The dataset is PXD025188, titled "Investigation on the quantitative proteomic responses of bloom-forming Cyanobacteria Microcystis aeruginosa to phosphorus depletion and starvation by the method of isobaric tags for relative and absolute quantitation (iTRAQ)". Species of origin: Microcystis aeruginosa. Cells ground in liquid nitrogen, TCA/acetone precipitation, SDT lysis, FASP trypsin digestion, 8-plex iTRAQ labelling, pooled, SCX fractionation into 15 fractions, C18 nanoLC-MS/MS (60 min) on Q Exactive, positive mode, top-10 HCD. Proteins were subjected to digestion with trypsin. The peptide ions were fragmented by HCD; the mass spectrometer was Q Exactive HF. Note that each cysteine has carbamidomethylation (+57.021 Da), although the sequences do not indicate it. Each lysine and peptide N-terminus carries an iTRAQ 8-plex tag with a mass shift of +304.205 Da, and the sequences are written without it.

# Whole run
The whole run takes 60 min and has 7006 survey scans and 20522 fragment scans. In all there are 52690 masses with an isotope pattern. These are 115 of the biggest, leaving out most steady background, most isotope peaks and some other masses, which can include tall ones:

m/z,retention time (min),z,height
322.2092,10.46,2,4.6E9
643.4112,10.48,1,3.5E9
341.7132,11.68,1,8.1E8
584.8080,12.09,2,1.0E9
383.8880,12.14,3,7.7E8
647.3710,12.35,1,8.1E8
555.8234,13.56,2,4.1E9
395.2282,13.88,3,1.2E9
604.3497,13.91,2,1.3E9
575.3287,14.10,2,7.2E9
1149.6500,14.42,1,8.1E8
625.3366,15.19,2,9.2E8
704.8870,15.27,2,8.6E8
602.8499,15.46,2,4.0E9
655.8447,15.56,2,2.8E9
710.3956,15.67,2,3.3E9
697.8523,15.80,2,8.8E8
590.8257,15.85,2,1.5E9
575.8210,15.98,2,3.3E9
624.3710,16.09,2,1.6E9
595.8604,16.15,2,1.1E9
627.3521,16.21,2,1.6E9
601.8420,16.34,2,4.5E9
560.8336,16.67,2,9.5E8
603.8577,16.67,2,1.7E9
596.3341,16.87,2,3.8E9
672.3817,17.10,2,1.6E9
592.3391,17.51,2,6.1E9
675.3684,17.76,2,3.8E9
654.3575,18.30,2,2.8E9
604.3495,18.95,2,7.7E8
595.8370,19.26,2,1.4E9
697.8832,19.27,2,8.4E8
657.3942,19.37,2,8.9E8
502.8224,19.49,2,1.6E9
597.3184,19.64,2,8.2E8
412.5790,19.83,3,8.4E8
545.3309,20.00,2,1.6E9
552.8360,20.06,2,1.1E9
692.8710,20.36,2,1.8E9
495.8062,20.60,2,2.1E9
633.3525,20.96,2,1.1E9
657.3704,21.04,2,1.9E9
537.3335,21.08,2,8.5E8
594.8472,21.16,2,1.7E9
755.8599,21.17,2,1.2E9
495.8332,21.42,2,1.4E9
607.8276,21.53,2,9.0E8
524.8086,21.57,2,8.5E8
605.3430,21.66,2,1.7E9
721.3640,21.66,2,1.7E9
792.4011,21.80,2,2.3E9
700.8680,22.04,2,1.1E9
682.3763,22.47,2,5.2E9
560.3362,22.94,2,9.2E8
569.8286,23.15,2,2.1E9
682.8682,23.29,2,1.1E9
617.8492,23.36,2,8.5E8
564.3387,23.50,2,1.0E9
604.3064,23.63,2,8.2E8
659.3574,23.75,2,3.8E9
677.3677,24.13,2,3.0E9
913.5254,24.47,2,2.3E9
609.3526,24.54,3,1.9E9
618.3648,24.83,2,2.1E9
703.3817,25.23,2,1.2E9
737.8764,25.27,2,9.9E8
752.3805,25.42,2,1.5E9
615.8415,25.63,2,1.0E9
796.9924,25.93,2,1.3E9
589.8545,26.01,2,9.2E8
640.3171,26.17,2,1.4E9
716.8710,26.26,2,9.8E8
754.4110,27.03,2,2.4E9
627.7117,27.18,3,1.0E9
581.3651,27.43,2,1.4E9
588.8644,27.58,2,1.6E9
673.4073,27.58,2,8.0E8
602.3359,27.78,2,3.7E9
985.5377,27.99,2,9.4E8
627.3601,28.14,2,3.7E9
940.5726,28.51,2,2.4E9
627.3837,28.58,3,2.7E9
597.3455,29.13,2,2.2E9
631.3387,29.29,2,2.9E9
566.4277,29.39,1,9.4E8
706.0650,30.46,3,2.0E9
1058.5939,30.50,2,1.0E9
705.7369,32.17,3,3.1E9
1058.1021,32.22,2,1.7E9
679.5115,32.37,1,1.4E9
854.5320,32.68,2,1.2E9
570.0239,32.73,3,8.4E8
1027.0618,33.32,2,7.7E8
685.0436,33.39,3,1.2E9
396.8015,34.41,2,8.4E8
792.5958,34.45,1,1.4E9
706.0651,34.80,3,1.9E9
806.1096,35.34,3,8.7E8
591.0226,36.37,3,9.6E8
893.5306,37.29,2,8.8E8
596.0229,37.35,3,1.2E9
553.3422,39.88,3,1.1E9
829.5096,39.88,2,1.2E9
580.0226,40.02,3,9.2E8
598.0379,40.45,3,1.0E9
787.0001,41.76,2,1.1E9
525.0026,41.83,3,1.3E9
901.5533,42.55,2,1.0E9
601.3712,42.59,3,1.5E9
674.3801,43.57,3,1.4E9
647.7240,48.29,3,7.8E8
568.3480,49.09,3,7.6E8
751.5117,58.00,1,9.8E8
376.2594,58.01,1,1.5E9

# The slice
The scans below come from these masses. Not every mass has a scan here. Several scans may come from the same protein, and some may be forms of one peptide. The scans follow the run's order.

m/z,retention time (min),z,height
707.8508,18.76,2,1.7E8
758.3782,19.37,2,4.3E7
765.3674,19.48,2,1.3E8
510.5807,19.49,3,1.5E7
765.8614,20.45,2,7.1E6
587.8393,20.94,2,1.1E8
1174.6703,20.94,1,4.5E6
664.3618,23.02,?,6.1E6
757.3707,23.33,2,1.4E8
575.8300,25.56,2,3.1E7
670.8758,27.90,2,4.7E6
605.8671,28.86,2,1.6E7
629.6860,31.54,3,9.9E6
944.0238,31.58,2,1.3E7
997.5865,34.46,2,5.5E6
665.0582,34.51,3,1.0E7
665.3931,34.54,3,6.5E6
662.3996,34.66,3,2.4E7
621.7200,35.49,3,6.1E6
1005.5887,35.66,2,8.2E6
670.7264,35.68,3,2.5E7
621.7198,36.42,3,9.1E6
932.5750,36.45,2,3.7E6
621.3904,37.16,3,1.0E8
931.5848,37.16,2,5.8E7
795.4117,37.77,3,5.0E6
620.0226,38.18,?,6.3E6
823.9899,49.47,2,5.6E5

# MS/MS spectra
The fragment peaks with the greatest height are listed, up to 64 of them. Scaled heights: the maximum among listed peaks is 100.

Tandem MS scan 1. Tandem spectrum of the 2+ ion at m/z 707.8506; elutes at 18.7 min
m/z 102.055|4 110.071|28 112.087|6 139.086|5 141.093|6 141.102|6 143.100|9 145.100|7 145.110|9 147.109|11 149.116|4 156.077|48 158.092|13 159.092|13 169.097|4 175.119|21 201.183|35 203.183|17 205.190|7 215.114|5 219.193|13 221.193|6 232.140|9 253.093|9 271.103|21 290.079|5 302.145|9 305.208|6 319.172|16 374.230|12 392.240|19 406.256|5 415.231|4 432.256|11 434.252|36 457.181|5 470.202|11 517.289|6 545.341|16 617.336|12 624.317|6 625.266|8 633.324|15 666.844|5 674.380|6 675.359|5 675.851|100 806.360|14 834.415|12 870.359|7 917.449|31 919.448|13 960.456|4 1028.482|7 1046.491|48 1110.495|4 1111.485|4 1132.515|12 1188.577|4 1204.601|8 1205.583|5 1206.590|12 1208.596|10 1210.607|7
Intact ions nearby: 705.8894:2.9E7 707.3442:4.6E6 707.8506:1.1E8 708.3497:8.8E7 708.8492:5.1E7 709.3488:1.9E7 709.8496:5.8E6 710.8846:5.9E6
Annotation: 175.119 (y1 +R), 232.140 (y2 +G), 319.172 (y3 +S), 432.256 (y4 +I), 545.341 (y5 +I), 674.380 (y6 +E), 834.415 (y7 +C), 434.252 (b1 +E), 870.359 (b4 +M(+15.99)CE), 158.092 (y1-NH3), 215.114 (y2-NH3), 302.145 (y3-NH3), 415.231 (y4-NH3), 917.449 (y8-CH4SO), 517.289 (b2-CH4SO), 806.360 (b4-CH4SO), 919.448 (b5-CH4SO), 406.256 (a1), 675.851 (prec-CH4SO++), 102.055 (immonium E), 112.087 (immonium R-NH3)
Likeliest peptide: EM(+15.99)CEIISGR 0.99
Source protein: Nitrate transport protein (MAE_14800, B0JUB4)

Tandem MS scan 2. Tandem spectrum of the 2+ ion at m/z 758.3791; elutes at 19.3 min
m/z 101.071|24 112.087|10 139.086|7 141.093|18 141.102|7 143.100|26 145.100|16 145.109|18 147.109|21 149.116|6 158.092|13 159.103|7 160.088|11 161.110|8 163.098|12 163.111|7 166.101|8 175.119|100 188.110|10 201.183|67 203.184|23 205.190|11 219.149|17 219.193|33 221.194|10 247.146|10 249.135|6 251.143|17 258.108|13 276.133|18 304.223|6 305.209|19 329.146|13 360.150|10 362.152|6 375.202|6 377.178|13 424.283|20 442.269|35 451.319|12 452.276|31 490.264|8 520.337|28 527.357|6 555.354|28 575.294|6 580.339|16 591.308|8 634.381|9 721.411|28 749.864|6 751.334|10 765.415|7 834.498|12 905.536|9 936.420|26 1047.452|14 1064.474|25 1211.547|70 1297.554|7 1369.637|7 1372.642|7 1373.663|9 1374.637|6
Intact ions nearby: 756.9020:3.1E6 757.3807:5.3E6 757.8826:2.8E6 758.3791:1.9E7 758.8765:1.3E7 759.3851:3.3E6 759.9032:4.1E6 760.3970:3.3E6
Annotation: 175.119 (y1 +R), 377.178 (y3 +SD), 490.264 (y4 +I), 591.308 (y5 +T), 751.334 (y6 +C), 936.420 (y8 +GQ), 1064.474 (y9 +Q), 452.276 (b1 +F), 580.339 (b2 +Q), 765.415 (b4 +GQ), 158.092 (y1-NH3), 360.150 (y3-NH3), 1047.452 (y9-NH3), 424.283 (a1), 749.864 (prec-NH3++), 101.071 (immonium Q), 112.087 (immonium R-NH3), 305.209 (cleaved tag)
Likeliest peptide: FQGQCTISDR 0.99
Source protein: Chorismate synthase (aroC, B0JWQ2)

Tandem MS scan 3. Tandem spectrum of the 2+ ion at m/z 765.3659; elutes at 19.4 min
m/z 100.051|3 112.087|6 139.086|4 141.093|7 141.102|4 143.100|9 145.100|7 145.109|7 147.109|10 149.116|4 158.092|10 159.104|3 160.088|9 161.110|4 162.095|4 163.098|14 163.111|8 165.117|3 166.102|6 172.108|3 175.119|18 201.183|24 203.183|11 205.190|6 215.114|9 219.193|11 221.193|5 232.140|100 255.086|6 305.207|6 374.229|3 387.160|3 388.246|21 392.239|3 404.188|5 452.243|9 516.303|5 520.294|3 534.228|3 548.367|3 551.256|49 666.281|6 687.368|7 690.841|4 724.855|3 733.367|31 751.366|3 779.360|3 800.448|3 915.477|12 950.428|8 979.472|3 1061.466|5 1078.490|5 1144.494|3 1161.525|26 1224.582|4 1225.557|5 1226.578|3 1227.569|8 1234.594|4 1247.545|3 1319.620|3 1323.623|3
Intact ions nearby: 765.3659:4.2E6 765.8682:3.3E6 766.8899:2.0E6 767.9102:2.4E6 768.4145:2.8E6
Annotation: 175.119 (y1 +R), 232.140 (y2 +G), 404.188 (y4 +GD), 551.256 (y5 +F), 666.281 (y6 +D), 779.360 (y7 +I), 950.428 (y9 +GN), 1078.490 (y10 +Q), 452.243 (b1 +M(+15.99)), 751.366 (b4 +QGN), 979.472 (b6 +ID), 158.092 (y1-NH3), 215.114 (y2-NH3), 387.160 (y4-NH3), 534.228 (y5-NH3), 1061.466 (y10-NH3), 516.303 (b2-CH4SO), 687.368 (b4-CH4SO), 733.367 (b4-H2O), 800.448 (b5-CH4SO), 915.477 (b6-CH4SO), 1234.594 (b9-CH4SO), 112.087 (immonium R-NH3)
Likeliest peptide: M(+15.99)QGNIDFGDGR 0.99
Source protein: Nitrate transport protein (MAE_14800, B0JUB4)

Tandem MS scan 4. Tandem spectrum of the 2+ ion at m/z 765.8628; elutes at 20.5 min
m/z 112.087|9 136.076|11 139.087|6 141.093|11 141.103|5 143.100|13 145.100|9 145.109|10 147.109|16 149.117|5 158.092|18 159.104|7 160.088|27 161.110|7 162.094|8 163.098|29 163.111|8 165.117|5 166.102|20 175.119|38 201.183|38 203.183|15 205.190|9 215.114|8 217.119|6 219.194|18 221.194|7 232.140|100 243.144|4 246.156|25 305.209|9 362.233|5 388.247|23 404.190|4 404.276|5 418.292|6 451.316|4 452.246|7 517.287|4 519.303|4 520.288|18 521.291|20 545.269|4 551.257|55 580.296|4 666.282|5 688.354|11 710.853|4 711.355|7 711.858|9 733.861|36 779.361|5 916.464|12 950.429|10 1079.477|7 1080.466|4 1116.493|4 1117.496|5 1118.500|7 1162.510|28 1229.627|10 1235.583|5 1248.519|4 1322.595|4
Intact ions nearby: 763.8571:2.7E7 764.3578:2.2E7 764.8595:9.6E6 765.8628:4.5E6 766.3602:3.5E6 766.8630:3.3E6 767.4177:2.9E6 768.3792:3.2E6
Against scan 3, this peptide measures about 0.99 Da heavier. The peaks in common include that scan's b1, y1, y2, y4, y5, y6, y7 and y9. Shifted by that mass: scan 3's y10 to 1079.477.
Annotation: 175.119 (y1 +R), 232.140 (y2 +G), 404.190 (y4 +GD), 551.257 (y5 +F), 666.282 (y6 +D), 779.361 (y7 +I), 950.429 (y9 +GN), 1079.477 (y10 +Q(+0.98)), 452.246 (b1 +M(+15.99)), 158.092 (y1-NH3), 215.114 (y2-NH3), 688.354 (b4-CH4SO), 916.464 (b6-CH4SO), 1235.583 (b9-CH4SO), 733.861 (prec-CH4SO++), 112.087 (immonium R-NH3)
Likeliest peptide: M(+15.99)Q(+0.98)GNIDFGDGR 0.80 or M(+15.99)QGNIDFGDGR as its M+1 isotope 0.10 or M(+15.99)QGN(+0.98)IDFGDGR 0.05
Source protein: Nitrate transport protein (MAE_14800, B0JUB4)

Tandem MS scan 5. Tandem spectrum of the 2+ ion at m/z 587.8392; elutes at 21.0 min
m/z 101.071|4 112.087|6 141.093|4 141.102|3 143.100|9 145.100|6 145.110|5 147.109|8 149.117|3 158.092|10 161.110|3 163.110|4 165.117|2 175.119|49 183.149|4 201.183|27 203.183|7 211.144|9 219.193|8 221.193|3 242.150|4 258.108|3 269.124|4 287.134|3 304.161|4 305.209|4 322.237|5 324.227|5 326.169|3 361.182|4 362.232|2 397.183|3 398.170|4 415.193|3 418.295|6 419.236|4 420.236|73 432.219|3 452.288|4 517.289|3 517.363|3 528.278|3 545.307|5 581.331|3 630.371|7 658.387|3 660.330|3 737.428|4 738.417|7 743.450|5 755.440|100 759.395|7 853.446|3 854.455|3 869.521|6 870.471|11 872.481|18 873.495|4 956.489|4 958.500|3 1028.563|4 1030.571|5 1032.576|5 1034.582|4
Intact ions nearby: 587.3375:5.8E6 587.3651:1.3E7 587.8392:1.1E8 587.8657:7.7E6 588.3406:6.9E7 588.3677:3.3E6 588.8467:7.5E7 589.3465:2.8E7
Annotation: 175.119 (y1 +R), 304.161 (y2 +E), 432.219 (y3 +Q), 545.307 (y4 +L), 658.387 (y5 +L), 755.440 (y6 +P), 420.236 (b1 +D), 517.289 (b2 +P), 630.371 (b3 +L), 743.450 (b4 +L), 158.092 (y1-NH3), 287.134 (y2-NH3), 415.193 (y3-NH3), 528.278 (y4-NH3), 737.428 (y6-H2O), 738.417 (y6-NH3), 183.149 (int. PL-CO), 211.144 (int. PL), 242.150 (int. LQ), 258.108 (int. QE), 324.227 (int. PLL), 452.288 (int. PLLQ), 581.331 (int. PLLQE), 101.071 (immonium Q), 112.087 (immonium R-NH3), 305.209 (cleaved tag)
Likeliest peptide: DPLLQER 0.99
Source protein: Glycoside hydrolase family 57 (MAE_60830, B0JK51)

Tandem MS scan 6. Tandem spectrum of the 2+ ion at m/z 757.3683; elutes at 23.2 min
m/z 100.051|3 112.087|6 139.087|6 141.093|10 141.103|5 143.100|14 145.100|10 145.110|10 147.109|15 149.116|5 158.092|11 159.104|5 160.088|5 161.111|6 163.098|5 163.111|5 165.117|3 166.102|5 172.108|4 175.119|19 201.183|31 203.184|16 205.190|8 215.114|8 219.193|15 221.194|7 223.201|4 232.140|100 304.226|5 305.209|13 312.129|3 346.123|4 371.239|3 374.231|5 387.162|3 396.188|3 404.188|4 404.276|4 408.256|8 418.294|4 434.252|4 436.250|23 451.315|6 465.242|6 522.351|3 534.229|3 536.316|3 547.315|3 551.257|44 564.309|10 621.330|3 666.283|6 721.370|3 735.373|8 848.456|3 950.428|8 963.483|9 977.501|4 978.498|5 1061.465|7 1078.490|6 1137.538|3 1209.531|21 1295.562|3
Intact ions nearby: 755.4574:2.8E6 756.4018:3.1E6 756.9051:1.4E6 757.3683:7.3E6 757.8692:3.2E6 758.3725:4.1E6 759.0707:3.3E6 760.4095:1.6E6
Against scan 3, this peptide measures about 16.00 Da lighter. Recurring here: scan 3's y1, y2, y4, y5, y6, y9 and y10. Moved by the same mass: scan 3's b1 to 436.250, b4 to 735.373, b6 to 963.483.
Annotation: 175.119 (y1 +R), 232.140 (y2 +G), 404.188 (y4 +GD), 551.257 (y5 +F), 666.283 (y6 +D), 950.428 (y9 +GNI), 1078.490 (y10 +Q), 436.250 (b1 +M), 564.309 (b2 +Q), 621.330 (b3 +G), 735.373 (b4 +N), 848.456 (b5 +I), 963.483 (b6 +D), 158.092 (y1-NH3), 215.114 (y2-NH3), 387.162 (y4-NH3), 534.229 (y5-NH3), 1061.465 (y10-NH3), 408.256 (a1), 536.316 (a2), 112.087 (immonium R-NH3), 305.209 (cleaved tag)
Likeliest peptide: MQGNIDFGDGR 0.99
Source protein: Nitrate transport protein (MAE_14800, B0JUB4)

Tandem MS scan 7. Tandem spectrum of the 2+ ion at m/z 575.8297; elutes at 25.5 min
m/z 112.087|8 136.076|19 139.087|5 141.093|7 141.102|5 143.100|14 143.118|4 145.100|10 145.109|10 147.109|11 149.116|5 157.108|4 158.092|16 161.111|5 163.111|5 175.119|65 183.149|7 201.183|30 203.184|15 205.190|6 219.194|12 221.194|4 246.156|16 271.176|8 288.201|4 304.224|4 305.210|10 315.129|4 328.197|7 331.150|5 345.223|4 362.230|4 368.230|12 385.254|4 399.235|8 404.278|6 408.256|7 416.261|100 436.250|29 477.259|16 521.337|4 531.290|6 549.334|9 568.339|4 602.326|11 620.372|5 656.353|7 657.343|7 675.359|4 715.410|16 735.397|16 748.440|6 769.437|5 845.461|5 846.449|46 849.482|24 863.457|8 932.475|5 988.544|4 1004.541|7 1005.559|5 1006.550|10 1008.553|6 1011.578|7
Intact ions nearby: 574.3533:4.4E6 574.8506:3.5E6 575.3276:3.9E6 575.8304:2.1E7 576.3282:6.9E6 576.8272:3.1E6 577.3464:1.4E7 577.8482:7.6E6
Annotation: 175.119 (y1 +R), 288.201 (y2 +I), 345.223 (y3 +G), 416.261 (y4 +A), 531.290 (y5 +D), 602.326 (y6 +A), 715.410 (y7 +L), 436.250 (b1 +M), 549.334 (b2 +L), 620.372 (b3 +A), 735.397 (b4 +D), 863.457 (b6 +AG), 157.108 (y1-H2O), 158.092 (y1-NH3), 271.176 (y2-NH3), 328.197 (y3-NH3), 399.235 (y4-NH3), 408.256 (a1), 521.337 (a2), 315.129 (int. ADAG), 112.087 (immonium R-NH3), 305.210 (cleaved tag)
Likeliest peptide: MLADAGIR 0.99
Source protein: Glycoside hydrolase family 57 (MAE_60830, B0JK51)

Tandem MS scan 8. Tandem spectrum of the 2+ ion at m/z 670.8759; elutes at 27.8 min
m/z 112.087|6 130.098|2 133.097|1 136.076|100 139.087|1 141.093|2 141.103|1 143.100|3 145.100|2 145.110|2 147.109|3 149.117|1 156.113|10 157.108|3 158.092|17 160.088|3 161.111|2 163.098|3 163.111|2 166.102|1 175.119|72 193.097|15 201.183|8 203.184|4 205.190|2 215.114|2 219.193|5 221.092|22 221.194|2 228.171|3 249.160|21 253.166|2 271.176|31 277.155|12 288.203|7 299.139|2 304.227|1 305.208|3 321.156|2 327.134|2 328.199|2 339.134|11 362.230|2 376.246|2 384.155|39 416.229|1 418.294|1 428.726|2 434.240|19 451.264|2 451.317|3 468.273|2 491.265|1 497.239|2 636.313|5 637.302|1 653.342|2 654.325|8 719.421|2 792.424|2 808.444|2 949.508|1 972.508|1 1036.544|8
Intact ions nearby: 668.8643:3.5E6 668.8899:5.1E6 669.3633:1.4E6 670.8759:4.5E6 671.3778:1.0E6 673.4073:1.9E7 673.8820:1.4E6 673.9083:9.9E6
Annotation: 175.119 (y1 +R), 288.203 (y2 +L), 719.421 (y6), 949.508 (y8 +TE), 157.108 (y1-H2O), 158.092 (y1-NH3), 271.176 (y2-NH3), 416.229 (y7-NH3++), 1036.544 (b7-NH3), 112.087 (immonium R-NH3)
Likeliest peptide: STEGLNFLR 0.55 or SETFGQVIR 0.45
The fragments do not clearly separate these candidates.
Source protein: NurA domain-containing protein (MAE_42830, B0JSE7), if the peptide is right

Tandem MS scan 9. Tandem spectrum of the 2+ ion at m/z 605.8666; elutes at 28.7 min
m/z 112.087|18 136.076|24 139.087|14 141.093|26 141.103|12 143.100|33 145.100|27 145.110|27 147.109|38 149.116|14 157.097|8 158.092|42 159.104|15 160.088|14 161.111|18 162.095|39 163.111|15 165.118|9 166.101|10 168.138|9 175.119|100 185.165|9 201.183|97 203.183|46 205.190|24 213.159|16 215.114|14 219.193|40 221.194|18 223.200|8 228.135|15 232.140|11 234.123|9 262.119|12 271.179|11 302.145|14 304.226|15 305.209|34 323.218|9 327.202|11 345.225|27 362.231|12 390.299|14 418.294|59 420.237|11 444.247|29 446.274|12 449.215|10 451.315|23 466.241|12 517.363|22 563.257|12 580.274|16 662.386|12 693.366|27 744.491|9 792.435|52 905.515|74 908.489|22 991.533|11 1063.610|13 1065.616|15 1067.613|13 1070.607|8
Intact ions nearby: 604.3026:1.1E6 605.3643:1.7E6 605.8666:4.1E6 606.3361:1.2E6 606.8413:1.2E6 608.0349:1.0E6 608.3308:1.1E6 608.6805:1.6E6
Annotation: 175.119 (y1 +R), 232.140 (y2 +G), 466.241 (y4 +FS), 693.366 (y6 +IN), 792.435 (y7 +V), 418.294 (b1 +I), 517.363 (b2 +V), 744.491 (b4 +IN), 158.092 (y1-NH3), 215.114 (y2-NH3), 302.145 (y3-NH3), 449.215 (y4-NH3), 563.257 (y5-NH3), 390.299 (a1), 327.202 (int. VIN), 112.087 (immonium R-NH3)
Likeliest peptide: IVINFSGR as its M+1 isotope 0.99
Source protein: Tryptophan synthase beta chain (trpB, B0JWC0)

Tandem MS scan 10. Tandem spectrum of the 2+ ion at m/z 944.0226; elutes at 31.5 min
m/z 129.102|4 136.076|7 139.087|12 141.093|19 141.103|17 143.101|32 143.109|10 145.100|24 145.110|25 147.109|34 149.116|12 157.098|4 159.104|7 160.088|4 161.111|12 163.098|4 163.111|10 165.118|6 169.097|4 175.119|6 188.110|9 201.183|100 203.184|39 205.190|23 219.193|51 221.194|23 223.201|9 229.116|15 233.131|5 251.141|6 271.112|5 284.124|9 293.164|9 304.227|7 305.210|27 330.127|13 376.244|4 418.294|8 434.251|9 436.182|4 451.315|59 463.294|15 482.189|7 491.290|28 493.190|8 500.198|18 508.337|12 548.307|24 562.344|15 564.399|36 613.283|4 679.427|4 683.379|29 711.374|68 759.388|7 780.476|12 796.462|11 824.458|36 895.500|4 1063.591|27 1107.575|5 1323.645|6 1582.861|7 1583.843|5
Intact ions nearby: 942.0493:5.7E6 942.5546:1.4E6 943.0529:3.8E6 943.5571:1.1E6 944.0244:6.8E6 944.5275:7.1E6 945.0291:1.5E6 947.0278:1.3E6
Annotation: 451.315 (y1 +K), 564.399 (y2 +I), 679.427 (y3 +D), 780.476 (y4 +T), 895.500 (y5 +D), 1063.591 (y7 +PA), 491.290 (b1 +W), 548.307 (b2 +G), 711.374 (b3 +Y), 824.458 (b4 +I), 1107.575 (b7 +PAD), 1323.645 (b9 +TD), 463.294 (a1), 683.379 (a3), 796.462 (a4), 284.124 (int. PAD), 500.198 (int. PADTD), 613.283 (int. PADTDI), 136.076 (immonium Y), 305.210 (cleaved tag)
Likeliest peptide: WGYIPADTDIK 0.99
Source protein: Nitrate transport protein (MAE_14800, B0JUB4)

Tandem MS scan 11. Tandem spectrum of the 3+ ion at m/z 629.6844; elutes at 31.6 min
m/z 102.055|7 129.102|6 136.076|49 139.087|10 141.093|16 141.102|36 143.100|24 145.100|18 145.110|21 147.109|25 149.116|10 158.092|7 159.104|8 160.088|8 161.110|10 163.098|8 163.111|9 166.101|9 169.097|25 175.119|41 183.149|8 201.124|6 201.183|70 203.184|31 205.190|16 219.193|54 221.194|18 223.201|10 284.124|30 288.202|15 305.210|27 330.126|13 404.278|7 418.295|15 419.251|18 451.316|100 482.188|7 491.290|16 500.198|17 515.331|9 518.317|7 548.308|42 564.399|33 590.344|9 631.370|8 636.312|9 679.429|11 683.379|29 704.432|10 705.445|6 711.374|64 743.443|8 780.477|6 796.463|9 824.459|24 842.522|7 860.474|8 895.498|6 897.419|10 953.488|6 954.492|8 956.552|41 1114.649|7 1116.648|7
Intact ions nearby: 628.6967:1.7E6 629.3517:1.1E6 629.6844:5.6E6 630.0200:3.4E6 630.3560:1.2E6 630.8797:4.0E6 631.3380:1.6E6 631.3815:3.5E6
Same neutral mass as scan 10, at another charge and at about the same time. The peaks in common include that scan's b2, b3, b4, y1, y2, y3, y4 and y5.
Annotation: 451.316 (y1 +K), 564.399 (y2 +I), 679.429 (y3 +D), 780.477 (y4 +T), 895.498 (y5 +D), 491.290 (b1 +W), 548.308 (b2 +G), 711.374 (b3 +Y), 824.459 (b4 +I), 683.379 (a3), 796.463 (a4), 284.124 (int. PAD), 500.198 (int. PADTD), 136.076 (immonium Y), 305.210 (cleaved tag)
Likeliest peptide: WGYIPADTDIK 0.99
Source protein: Nitrate transport protein (MAE_14800, B0JUB4)

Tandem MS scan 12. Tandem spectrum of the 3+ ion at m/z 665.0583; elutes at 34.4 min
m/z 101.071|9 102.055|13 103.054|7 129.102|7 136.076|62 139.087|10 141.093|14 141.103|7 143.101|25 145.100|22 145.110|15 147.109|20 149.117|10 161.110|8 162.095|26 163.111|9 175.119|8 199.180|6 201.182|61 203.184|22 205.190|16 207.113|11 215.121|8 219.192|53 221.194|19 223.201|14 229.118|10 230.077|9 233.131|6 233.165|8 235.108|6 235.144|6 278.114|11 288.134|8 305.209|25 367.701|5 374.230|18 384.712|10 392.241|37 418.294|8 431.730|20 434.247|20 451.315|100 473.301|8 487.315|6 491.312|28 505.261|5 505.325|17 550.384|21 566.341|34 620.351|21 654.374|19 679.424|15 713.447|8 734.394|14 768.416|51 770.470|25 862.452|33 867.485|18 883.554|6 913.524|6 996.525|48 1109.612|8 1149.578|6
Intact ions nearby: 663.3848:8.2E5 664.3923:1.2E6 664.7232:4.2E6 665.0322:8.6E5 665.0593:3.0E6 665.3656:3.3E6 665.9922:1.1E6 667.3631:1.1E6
Annotation: 451.315 (y1 +K), 550.384 (y2 +V), 713.447 (y3 +Y), 770.470 (y4 +G), 883.554 (y5 +I), 392.241 (b1 +S), 491.312 (b2 +V), 654.374 (b3 +Y), 768.416 (b4 +N), 867.485 (b5 +V), 996.525 (b6 +E), 1109.612 (b7 +I), 473.301 (b2-H2O), 102.055 (immonium E), 136.076 (immonium Y), 305.209 (cleaved tag)
Likeliest peptide: SVYNVEIIGYVK as its M+1 isotope 0.99
Source protein: Chorismate synthase (aroC, B0JWQ2)

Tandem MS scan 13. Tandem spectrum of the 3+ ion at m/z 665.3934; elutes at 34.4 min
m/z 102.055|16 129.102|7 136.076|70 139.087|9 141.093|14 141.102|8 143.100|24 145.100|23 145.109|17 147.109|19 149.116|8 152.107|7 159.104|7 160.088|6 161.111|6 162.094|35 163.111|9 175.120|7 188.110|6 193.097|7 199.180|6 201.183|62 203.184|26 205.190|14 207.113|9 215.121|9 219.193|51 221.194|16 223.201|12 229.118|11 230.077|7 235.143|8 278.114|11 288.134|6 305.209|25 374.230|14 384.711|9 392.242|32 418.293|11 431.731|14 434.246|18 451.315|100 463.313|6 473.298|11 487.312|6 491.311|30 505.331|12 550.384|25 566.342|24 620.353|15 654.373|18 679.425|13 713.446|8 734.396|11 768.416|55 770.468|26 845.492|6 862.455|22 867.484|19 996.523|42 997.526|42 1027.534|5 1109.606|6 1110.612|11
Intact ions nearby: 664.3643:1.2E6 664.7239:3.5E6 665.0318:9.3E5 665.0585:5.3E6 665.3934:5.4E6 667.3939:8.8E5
Annotation: 451.315 (y1 +K), 550.384 (y2 +V), 713.446 (y3 +Y), 770.468 (y4 +G), 392.242 (b1 +S), 491.311 (b2 +V), 654.373 (b3 +Y), 768.416 (b4 +N), 867.484 (b5 +V), 996.523 (b6 +E), 1109.606 (b7 +I), 473.298 (b2-H2O), 463.313 (a2), 102.055 (immonium E), 136.076 (immonium Y), 305.209 (cleaved tag), 997.526 (b6 13C), 1110.612 (b7 13C)
Likeliest peptide: SVYNVEIIGYVK as its M+2 isotope 0.99
Source protein: Chorismate synthase (aroC, B0JWQ2)

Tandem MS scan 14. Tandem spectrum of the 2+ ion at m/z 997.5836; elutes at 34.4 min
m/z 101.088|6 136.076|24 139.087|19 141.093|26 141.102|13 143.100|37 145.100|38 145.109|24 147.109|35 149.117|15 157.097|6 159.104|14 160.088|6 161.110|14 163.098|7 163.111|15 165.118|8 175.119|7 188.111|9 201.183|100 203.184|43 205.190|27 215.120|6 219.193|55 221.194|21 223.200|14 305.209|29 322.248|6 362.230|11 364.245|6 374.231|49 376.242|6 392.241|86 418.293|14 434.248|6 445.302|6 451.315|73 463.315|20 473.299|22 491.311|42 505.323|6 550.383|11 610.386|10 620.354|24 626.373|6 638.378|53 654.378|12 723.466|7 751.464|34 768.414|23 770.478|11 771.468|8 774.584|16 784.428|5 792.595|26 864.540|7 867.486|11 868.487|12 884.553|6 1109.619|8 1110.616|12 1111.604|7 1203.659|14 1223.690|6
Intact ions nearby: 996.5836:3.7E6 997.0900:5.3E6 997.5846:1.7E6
Annotation: 451.315 (y1 +K), 550.383 (y2 +V), 770.478 (y4 +GY), 392.241 (b1 +S), 491.311 (b2 +V), 654.378 (b3 +Y), 768.414 (b4 +N), 867.486 (b5 +V), 1109.619 (b7 +EI), 473.299 (b2-H2O), 364.245 (a1), 463.315 (a2), 626.373 (a3), 136.076 (immonium Y), 305.209 (cleaved tag), 868.487 (b5 13C), 1110.616 (b7 13C)
Likeliest peptide: SVYNVEIIGYVK as its M+2 isotope 0.99
Source protein: Chorismate synthase (aroC, B0JWQ2)

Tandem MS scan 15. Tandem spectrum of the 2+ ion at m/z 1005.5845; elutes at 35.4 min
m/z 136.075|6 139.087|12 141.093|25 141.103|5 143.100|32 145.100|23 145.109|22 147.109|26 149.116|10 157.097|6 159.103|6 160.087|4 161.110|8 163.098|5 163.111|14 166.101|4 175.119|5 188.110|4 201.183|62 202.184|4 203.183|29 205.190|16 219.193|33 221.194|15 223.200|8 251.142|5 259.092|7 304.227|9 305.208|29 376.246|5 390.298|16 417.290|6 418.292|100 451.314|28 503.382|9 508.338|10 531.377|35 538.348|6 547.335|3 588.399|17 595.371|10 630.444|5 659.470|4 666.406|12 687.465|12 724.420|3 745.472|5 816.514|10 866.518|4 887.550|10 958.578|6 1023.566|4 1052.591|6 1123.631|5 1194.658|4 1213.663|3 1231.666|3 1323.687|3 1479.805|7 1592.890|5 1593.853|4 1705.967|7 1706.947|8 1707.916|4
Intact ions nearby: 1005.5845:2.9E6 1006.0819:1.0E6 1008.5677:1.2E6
Annotation: 451.314 (y1 +K), 508.338 (y2 +G), 595.371 (y3 +S), 666.406 (y4 +A), 866.518 (y6 +SI), 1052.591 (y8 +GE), 1123.631 (y9 +A), 1194.658 (y10 +A), 1323.687 (y11 +E), 1479.805 (y13 +GV), 1592.890 (y14 +I), 418.292 (b1 +L), 531.377 (b2 +I), 588.399 (b3 +G), 687.465 (b4 +V), 816.514 (b5 +E), 887.550 (b6 +A), 958.578 (b7 +A), 1231.666 (b10 +GES), 1213.663 (b10-H2O), 390.298 (a1), 503.382 (a2), 659.470 (a4), 305.208 (cleaved tag)
Likeliest peptide: LIGVEAAGESIASGK 0.99
Source protein: Tryptophan synthase beta chain (trpB, B0JWC0)

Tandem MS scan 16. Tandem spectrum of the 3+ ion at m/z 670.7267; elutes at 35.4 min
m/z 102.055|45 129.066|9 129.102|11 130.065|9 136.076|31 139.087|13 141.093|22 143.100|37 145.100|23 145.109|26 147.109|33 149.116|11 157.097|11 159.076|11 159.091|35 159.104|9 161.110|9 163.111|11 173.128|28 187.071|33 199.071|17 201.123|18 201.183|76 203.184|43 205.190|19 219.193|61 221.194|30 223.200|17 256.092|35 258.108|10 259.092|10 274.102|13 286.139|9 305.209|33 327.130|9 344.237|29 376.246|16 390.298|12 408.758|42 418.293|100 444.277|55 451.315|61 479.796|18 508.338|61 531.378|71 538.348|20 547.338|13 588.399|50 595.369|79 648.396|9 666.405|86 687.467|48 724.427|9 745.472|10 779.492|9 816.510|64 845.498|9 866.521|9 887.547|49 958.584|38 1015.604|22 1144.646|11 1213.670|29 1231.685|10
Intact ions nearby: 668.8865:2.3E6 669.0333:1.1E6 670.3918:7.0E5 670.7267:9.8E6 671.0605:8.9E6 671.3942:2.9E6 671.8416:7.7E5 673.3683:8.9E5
Same neutral mass as scan 15, in a different charge state and at about the same time. Shared peaks include that scan's b6, b7, b10, y1, y2, y3, y4 and y6.
Annotation: 451.315 (y1 +K), 508.338 (y2 +G), 595.369 (y3 +S), 666.405 (y4 +A), 779.492 (y5 +I), 866.521 (y6 +S), 418.293 (b1 +L), 531.378 (b2 +I), 588.399 (b3 +G), 687.467 (b4 +V), 816.510 (b5 +E), 887.547 (b6 +A), 958.584 (b7 +A), 1015.604 (b8 +G), 1144.646 (b9 +E), 1231.685 (b10 +S), 648.396 (y4-H2O), 1213.670 (b10-H2O), 390.298 (a1), 129.066 (int. AG), 129.102 (int. GV-CO), 157.097 (int. GV), 159.076 (int. AS), 173.128 (int. SI-CO), 187.071 (int. GE), 201.123 (int. SI), 256.092 (int. GES-H2O), 258.108 (int. AGE), 274.102 (int. GES), 286.139 (int. GVE), 102.055 (immonium E), 305.209 (cleaved tag)
Likeliest peptide: LIGVEAAGESIASGK 0.99
Source protein: Tryptophan synthase beta chain (trpB, B0JWC0)

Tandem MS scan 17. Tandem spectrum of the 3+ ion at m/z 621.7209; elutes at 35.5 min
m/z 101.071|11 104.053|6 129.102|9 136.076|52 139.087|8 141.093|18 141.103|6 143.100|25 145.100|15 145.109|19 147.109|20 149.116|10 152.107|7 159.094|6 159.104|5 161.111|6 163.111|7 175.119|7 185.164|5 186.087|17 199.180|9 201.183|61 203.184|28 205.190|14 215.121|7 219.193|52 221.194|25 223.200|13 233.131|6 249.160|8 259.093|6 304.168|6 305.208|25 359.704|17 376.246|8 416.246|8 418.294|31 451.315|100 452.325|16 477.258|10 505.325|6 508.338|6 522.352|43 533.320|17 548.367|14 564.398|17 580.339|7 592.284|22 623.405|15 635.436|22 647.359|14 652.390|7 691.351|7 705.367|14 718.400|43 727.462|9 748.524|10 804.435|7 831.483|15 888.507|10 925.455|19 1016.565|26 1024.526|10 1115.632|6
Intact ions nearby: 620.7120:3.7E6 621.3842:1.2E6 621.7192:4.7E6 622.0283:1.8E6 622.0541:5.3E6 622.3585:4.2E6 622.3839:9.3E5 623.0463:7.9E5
Annotation: 451.315 (y1 +K), 522.352 (y2 +A), 635.436 (y3 +L), 748.524 (y4 +L), 418.294 (b1 +I), 533.320 (b2 +N(+0.98)), 647.359 (b3 +N), 718.400 (b4 +A), 831.483 (b5 +L), 888.507 (b6 +G), 1016.565 (b7 +Q), 1115.632 (b8 +V), 505.325 (a2), 101.071 (immonium Q), 305.208 (cleaved tag)
Likeliest peptide: IN(+0.98)NALGQVLLAK 0.98
Source protein: Tryptophan synthase beta chain (trpB, B0JWC0)

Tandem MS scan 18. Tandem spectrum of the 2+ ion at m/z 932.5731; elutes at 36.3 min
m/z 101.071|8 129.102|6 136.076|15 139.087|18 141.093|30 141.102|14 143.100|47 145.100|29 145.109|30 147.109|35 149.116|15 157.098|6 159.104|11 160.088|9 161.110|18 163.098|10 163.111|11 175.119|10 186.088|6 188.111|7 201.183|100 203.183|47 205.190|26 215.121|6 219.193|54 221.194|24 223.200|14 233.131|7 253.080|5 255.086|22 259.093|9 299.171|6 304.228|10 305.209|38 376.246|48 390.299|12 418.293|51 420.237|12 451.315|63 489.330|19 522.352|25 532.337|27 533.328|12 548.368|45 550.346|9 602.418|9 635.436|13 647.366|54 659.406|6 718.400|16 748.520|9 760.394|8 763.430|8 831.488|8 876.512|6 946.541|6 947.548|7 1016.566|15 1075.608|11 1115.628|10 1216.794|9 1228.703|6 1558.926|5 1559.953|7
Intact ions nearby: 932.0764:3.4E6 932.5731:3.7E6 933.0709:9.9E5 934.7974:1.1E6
Annotation: 451.315 (y1 +K), 522.352 (y2 +A), 635.436 (y3 +L), 748.520 (y4 +L), 1216.794 (y9), 418.293 (b1 +I), 532.337 (b2 +N), 647.366 (b3 +N(+0.98)), 718.400 (b4 +A), 831.488 (b5 +L), 1016.566 (b7 +GQ), 1115.628 (b8 +V), 1228.703 (b9 +L), 390.299 (a1), 299.171 (int. LGQ), 101.071 (immonium Q), 305.209 (cleaved tag)
Likeliest peptide: INN(+0.98)ALGQVLLAK as its M+1 isotope 0.90
Source protein: Tryptophan synthase beta chain (trpB, B0JWC0)

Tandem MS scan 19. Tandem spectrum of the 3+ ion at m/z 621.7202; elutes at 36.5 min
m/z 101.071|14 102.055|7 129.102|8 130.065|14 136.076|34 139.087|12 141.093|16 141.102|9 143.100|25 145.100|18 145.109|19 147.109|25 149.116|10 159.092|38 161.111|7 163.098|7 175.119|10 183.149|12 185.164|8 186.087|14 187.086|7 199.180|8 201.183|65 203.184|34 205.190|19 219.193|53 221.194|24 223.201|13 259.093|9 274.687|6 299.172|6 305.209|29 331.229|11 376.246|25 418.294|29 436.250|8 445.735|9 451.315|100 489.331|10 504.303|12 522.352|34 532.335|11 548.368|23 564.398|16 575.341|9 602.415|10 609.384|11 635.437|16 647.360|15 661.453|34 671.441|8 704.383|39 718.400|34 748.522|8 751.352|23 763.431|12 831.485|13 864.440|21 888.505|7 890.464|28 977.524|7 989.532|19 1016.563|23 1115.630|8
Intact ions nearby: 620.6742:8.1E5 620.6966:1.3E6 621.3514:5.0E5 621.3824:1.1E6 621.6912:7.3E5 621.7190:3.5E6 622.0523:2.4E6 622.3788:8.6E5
Same precursor as scan 17. A modification may sit on another residue here, which would move the fragments between the two sites. Shared peaks include scan 17's b5, b6, b7, b8, y1, y2, y3 and y4.
Annotation: 451.315 (y1 +K), 522.352 (y2 +A), 635.437 (y3 +L), 748.522 (y4 +L), 418.294 (b1 +I), 532.335 (b2 +N), 647.360 (b3 +N(+0.98)), 718.400 (b4 +A), 831.485 (b5 +L), 888.505 (b6 +G), 1016.563 (b7 +Q), 1115.630 (b8 +V), 299.172 (int. LGQ), 101.071 (immonium Q), 305.209 (cleaved tag)
Likeliest peptide: INN(+0.98)ALGQVLLAK 0.95
Source protein: Tryptophan synthase beta chain (trpB, B0JWC0)

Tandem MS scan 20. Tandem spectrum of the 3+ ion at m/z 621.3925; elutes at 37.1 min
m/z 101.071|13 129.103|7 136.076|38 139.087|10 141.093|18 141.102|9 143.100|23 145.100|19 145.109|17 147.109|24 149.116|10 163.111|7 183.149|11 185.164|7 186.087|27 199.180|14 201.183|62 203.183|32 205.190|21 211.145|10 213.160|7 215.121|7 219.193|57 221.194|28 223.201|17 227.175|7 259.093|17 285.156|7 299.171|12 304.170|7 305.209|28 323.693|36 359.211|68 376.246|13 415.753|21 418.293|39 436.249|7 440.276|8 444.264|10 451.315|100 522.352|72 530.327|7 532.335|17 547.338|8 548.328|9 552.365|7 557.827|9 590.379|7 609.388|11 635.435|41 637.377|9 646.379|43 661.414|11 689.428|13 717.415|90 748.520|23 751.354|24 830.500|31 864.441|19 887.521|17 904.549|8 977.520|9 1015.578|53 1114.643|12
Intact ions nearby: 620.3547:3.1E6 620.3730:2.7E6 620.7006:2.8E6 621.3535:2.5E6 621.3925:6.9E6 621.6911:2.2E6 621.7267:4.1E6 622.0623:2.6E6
Against scan 19, the neutral mass is about 0.98 Da lighter. Recurring here: scan 19's b1, b2, y1, y2, y3 and y4. Moved by the same mass: that scan's b3 to 646.379, b4 to 717.415, b5 to 830.500, b6 to 887.521, b7 to 1015.578.
Annotation: 451.315 (y1 +K), 522.352 (y2 +A), 635.435 (y3 +L), 748.520 (y4 +L), 418.293 (b1 +I), 532.335 (b2 +N), 646.379 (b3 +N), 717.415 (b4 +A), 830.500 (b5 +L), 887.521 (b6 +G), 1015.578 (b7 +Q), 1114.643 (b8 +V), 285.156 (int. GQV), 299.171 (int. NAL), 101.071 (immonium Q), 305.209 (cleaved tag)
Likeliest peptide: INNALGQVLLAK 0.99
Source protein: Tryptophan synthase beta chain (trpB, B0JWC0)

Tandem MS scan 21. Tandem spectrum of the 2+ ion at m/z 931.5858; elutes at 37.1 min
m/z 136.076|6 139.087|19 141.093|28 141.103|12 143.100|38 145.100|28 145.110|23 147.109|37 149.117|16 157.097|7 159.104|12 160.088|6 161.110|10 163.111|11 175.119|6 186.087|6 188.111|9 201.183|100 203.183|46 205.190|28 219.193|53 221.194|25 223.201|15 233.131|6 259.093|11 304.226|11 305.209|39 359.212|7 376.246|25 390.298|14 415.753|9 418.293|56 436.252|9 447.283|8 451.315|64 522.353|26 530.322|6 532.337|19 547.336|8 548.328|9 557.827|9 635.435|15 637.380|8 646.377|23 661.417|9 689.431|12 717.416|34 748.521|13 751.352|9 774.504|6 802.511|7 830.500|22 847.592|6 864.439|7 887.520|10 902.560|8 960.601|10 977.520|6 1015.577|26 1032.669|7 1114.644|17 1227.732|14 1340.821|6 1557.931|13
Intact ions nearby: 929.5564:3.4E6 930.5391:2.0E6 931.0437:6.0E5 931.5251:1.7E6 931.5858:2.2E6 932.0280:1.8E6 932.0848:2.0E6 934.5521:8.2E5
Same neutral mass as scan 20, at another charge and at about the same time. Shared peaks include scan 20's b5, b6, b7, b8, y1, y2, y3 and y4.
Annotation: 451.315 (y1 +K), 522.353 (y2 +A), 635.435 (y3 +L), 748.521 (y4 +L), 847.592 (y5 +V), 1032.669 (y7 +GQ), 418.293 (b1 +I), 532.337 (b2 +N), 646.377 (b3 +N), 717.416 (b4 +A), 830.500 (b5 +L), 887.520 (b6 +G), 1015.577 (b7 +Q), 1114.644 (b8 +V), 1227.732 (b9 +L), 1340.821 (b10 +L), 390.298 (a1), 305.209 (cleaved tag)
Likeliest peptide: INNALGQVLLAK 0.99
Source protein: Tryptophan synthase beta chain (trpB, B0JWC0)

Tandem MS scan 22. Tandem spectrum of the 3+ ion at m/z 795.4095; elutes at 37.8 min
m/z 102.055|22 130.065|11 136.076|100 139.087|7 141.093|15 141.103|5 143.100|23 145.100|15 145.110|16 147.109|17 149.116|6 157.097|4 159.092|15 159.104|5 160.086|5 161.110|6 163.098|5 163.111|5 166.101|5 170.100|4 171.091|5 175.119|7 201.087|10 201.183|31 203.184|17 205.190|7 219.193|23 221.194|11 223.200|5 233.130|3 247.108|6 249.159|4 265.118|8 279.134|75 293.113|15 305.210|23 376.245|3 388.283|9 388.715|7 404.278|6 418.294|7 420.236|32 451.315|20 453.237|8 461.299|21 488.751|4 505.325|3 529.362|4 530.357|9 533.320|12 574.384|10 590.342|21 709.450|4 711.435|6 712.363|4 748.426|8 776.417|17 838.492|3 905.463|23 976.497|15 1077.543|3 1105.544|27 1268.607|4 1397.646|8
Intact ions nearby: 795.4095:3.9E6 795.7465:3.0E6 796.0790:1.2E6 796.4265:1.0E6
Annotation: 279.134 (y2 +PY), 711.435 (y3 +K), 420.236 (b1 +D), 533.320 (b2 +L), 590.342 (b3 +G), 776.417 (b4 +W), 905.463 (b5 +E), 976.497 (b6 +A), 1105.544 (b7 +E), 1268.607 (b8 +Y), 1397.646 (b9 +E), 505.325 (a2), 748.426 (a4), 1077.543 (a7), 201.087 (int. EA), 265.118 (int. EY-CO), 293.113 (int. EY), 530.357 (int. KP), 709.450 (int. YIK), 838.492 (int. EYIK), 102.055 (immonium E), 136.076 (immonium Y), 159.092 (immonium W), 305.210 (cleaved tag)
Likeliest peptide: DLGWEAEYEYIKPY 0.99
Source protein: Glycoside hydrolase family 57 (MAE_60830, B0JK51)

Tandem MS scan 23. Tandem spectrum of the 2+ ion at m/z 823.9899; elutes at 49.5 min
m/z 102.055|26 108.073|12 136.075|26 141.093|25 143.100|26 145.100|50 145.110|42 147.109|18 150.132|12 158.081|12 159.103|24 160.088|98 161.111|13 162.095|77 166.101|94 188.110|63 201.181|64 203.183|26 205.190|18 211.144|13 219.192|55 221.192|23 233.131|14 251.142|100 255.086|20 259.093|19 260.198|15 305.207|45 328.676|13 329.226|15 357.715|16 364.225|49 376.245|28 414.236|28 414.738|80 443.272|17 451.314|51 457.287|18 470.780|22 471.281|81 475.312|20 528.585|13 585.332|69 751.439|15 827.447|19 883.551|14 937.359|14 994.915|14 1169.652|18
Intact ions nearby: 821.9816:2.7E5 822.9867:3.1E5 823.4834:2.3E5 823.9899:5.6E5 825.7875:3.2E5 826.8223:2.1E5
Annotation: -
Likeliest peptide: no peptide assigned

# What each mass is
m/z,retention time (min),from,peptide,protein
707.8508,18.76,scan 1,EM(+15.99)CEIISGR,Nitrate transport protein (B0JUB4)
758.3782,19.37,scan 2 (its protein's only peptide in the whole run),FQGQCTISDR,aroC (rests on one peptide)
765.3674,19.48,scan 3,M(+15.99)QGNIDFGDGR,Nitrate transport protein (B0JUB4)
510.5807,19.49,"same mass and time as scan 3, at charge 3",M(+15.99)QGNIDFGDGR,Nitrate transport protein (B0JUB4)
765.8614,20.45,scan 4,M(+15.99)Q(+0.98)GNIDFGDGR (modification uncertain),Nitrate transport protein (B0JUB4)
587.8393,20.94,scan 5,DPLLQER,Glycoside hydrolase family 57 (B0JK51)
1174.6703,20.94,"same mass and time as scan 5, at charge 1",DPLLQER,Glycoside hydrolase family 57 (B0JK51)
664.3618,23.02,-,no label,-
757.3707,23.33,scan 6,MQGNIDFGDGR,Nitrate transport protein (B0JUB4)
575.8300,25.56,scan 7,MLADAGIR,Glycoside hydrolase family 57 (B0JK51)
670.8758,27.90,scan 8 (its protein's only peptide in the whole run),STEGLNFLR (uncertain),"NurA domain-containing protein (B0JSE7), if the peptide is right (rests on one peptide)"
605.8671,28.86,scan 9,IVINFSGR as its M+1 isotope,trpB
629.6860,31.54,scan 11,WGYIPADTDIK,Nitrate transport protein (B0JUB4)
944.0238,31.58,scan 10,WGYIPADTDIK,Nitrate transport protein (B0JUB4)
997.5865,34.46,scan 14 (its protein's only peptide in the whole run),SVYNVEIIGYVK as its M+2 isotope,aroC (rests on one peptide)
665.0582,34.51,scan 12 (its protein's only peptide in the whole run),SVYNVEIIGYVK as its M+1 isotope,aroC (rests on one peptide)
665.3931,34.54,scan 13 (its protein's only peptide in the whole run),SVYNVEIIGYVK as its M+2 isotope,aroC (rests on one peptide)
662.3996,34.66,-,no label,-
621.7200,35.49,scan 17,IN(+0.98)NALGQVLLAK,trpB
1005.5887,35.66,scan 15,LIGVEAAGESIASGK,trpB
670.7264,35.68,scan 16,LIGVEAAGESIASGK,trpB
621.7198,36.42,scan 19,INN(+0.98)ALGQVLLAK,trpB
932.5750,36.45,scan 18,INN(+0.98)ALGQVLLAK as its M+1 isotope,trpB
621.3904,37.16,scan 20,INNALGQVLLAK,trpB
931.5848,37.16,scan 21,INNALGQVLLAK,trpB
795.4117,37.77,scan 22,DLGWEAEYEYIKPY,Glycoside hydrolase family 57 (B0JK51)
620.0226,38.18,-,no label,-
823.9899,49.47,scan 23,no label,-

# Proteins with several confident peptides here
- Scans 1, 3, 4, 6, 10 and 11: 3 peptides of Nitrate transport protein (MAE_14800, B0JUB4). These scans cover residues 304-312, 326-336 and 370-380 of its 440 residues.
- Scans 2, 12, 13 and 14: 2 peptides of Chorismate synthase (aroC, B0JWQ2). These scans cover residues 146-157 and 355-364 of its 366 residues.
- Scans 5, 7 and 22: 3 peptides of Glycoside hydrolase family 57 (MAE_60830, B0JK51). These scans cover residues 72-78, 199-206 and 268-281 of its 529 residues.
- Scans 9, 15, 16, 17, 18, 19, 20 and 21: 3 peptides of Tryptophan synthase beta chain (trpB, B0JWC0). These scans cover residues 109-120, 273-287 and 392-399 of its 415 residues.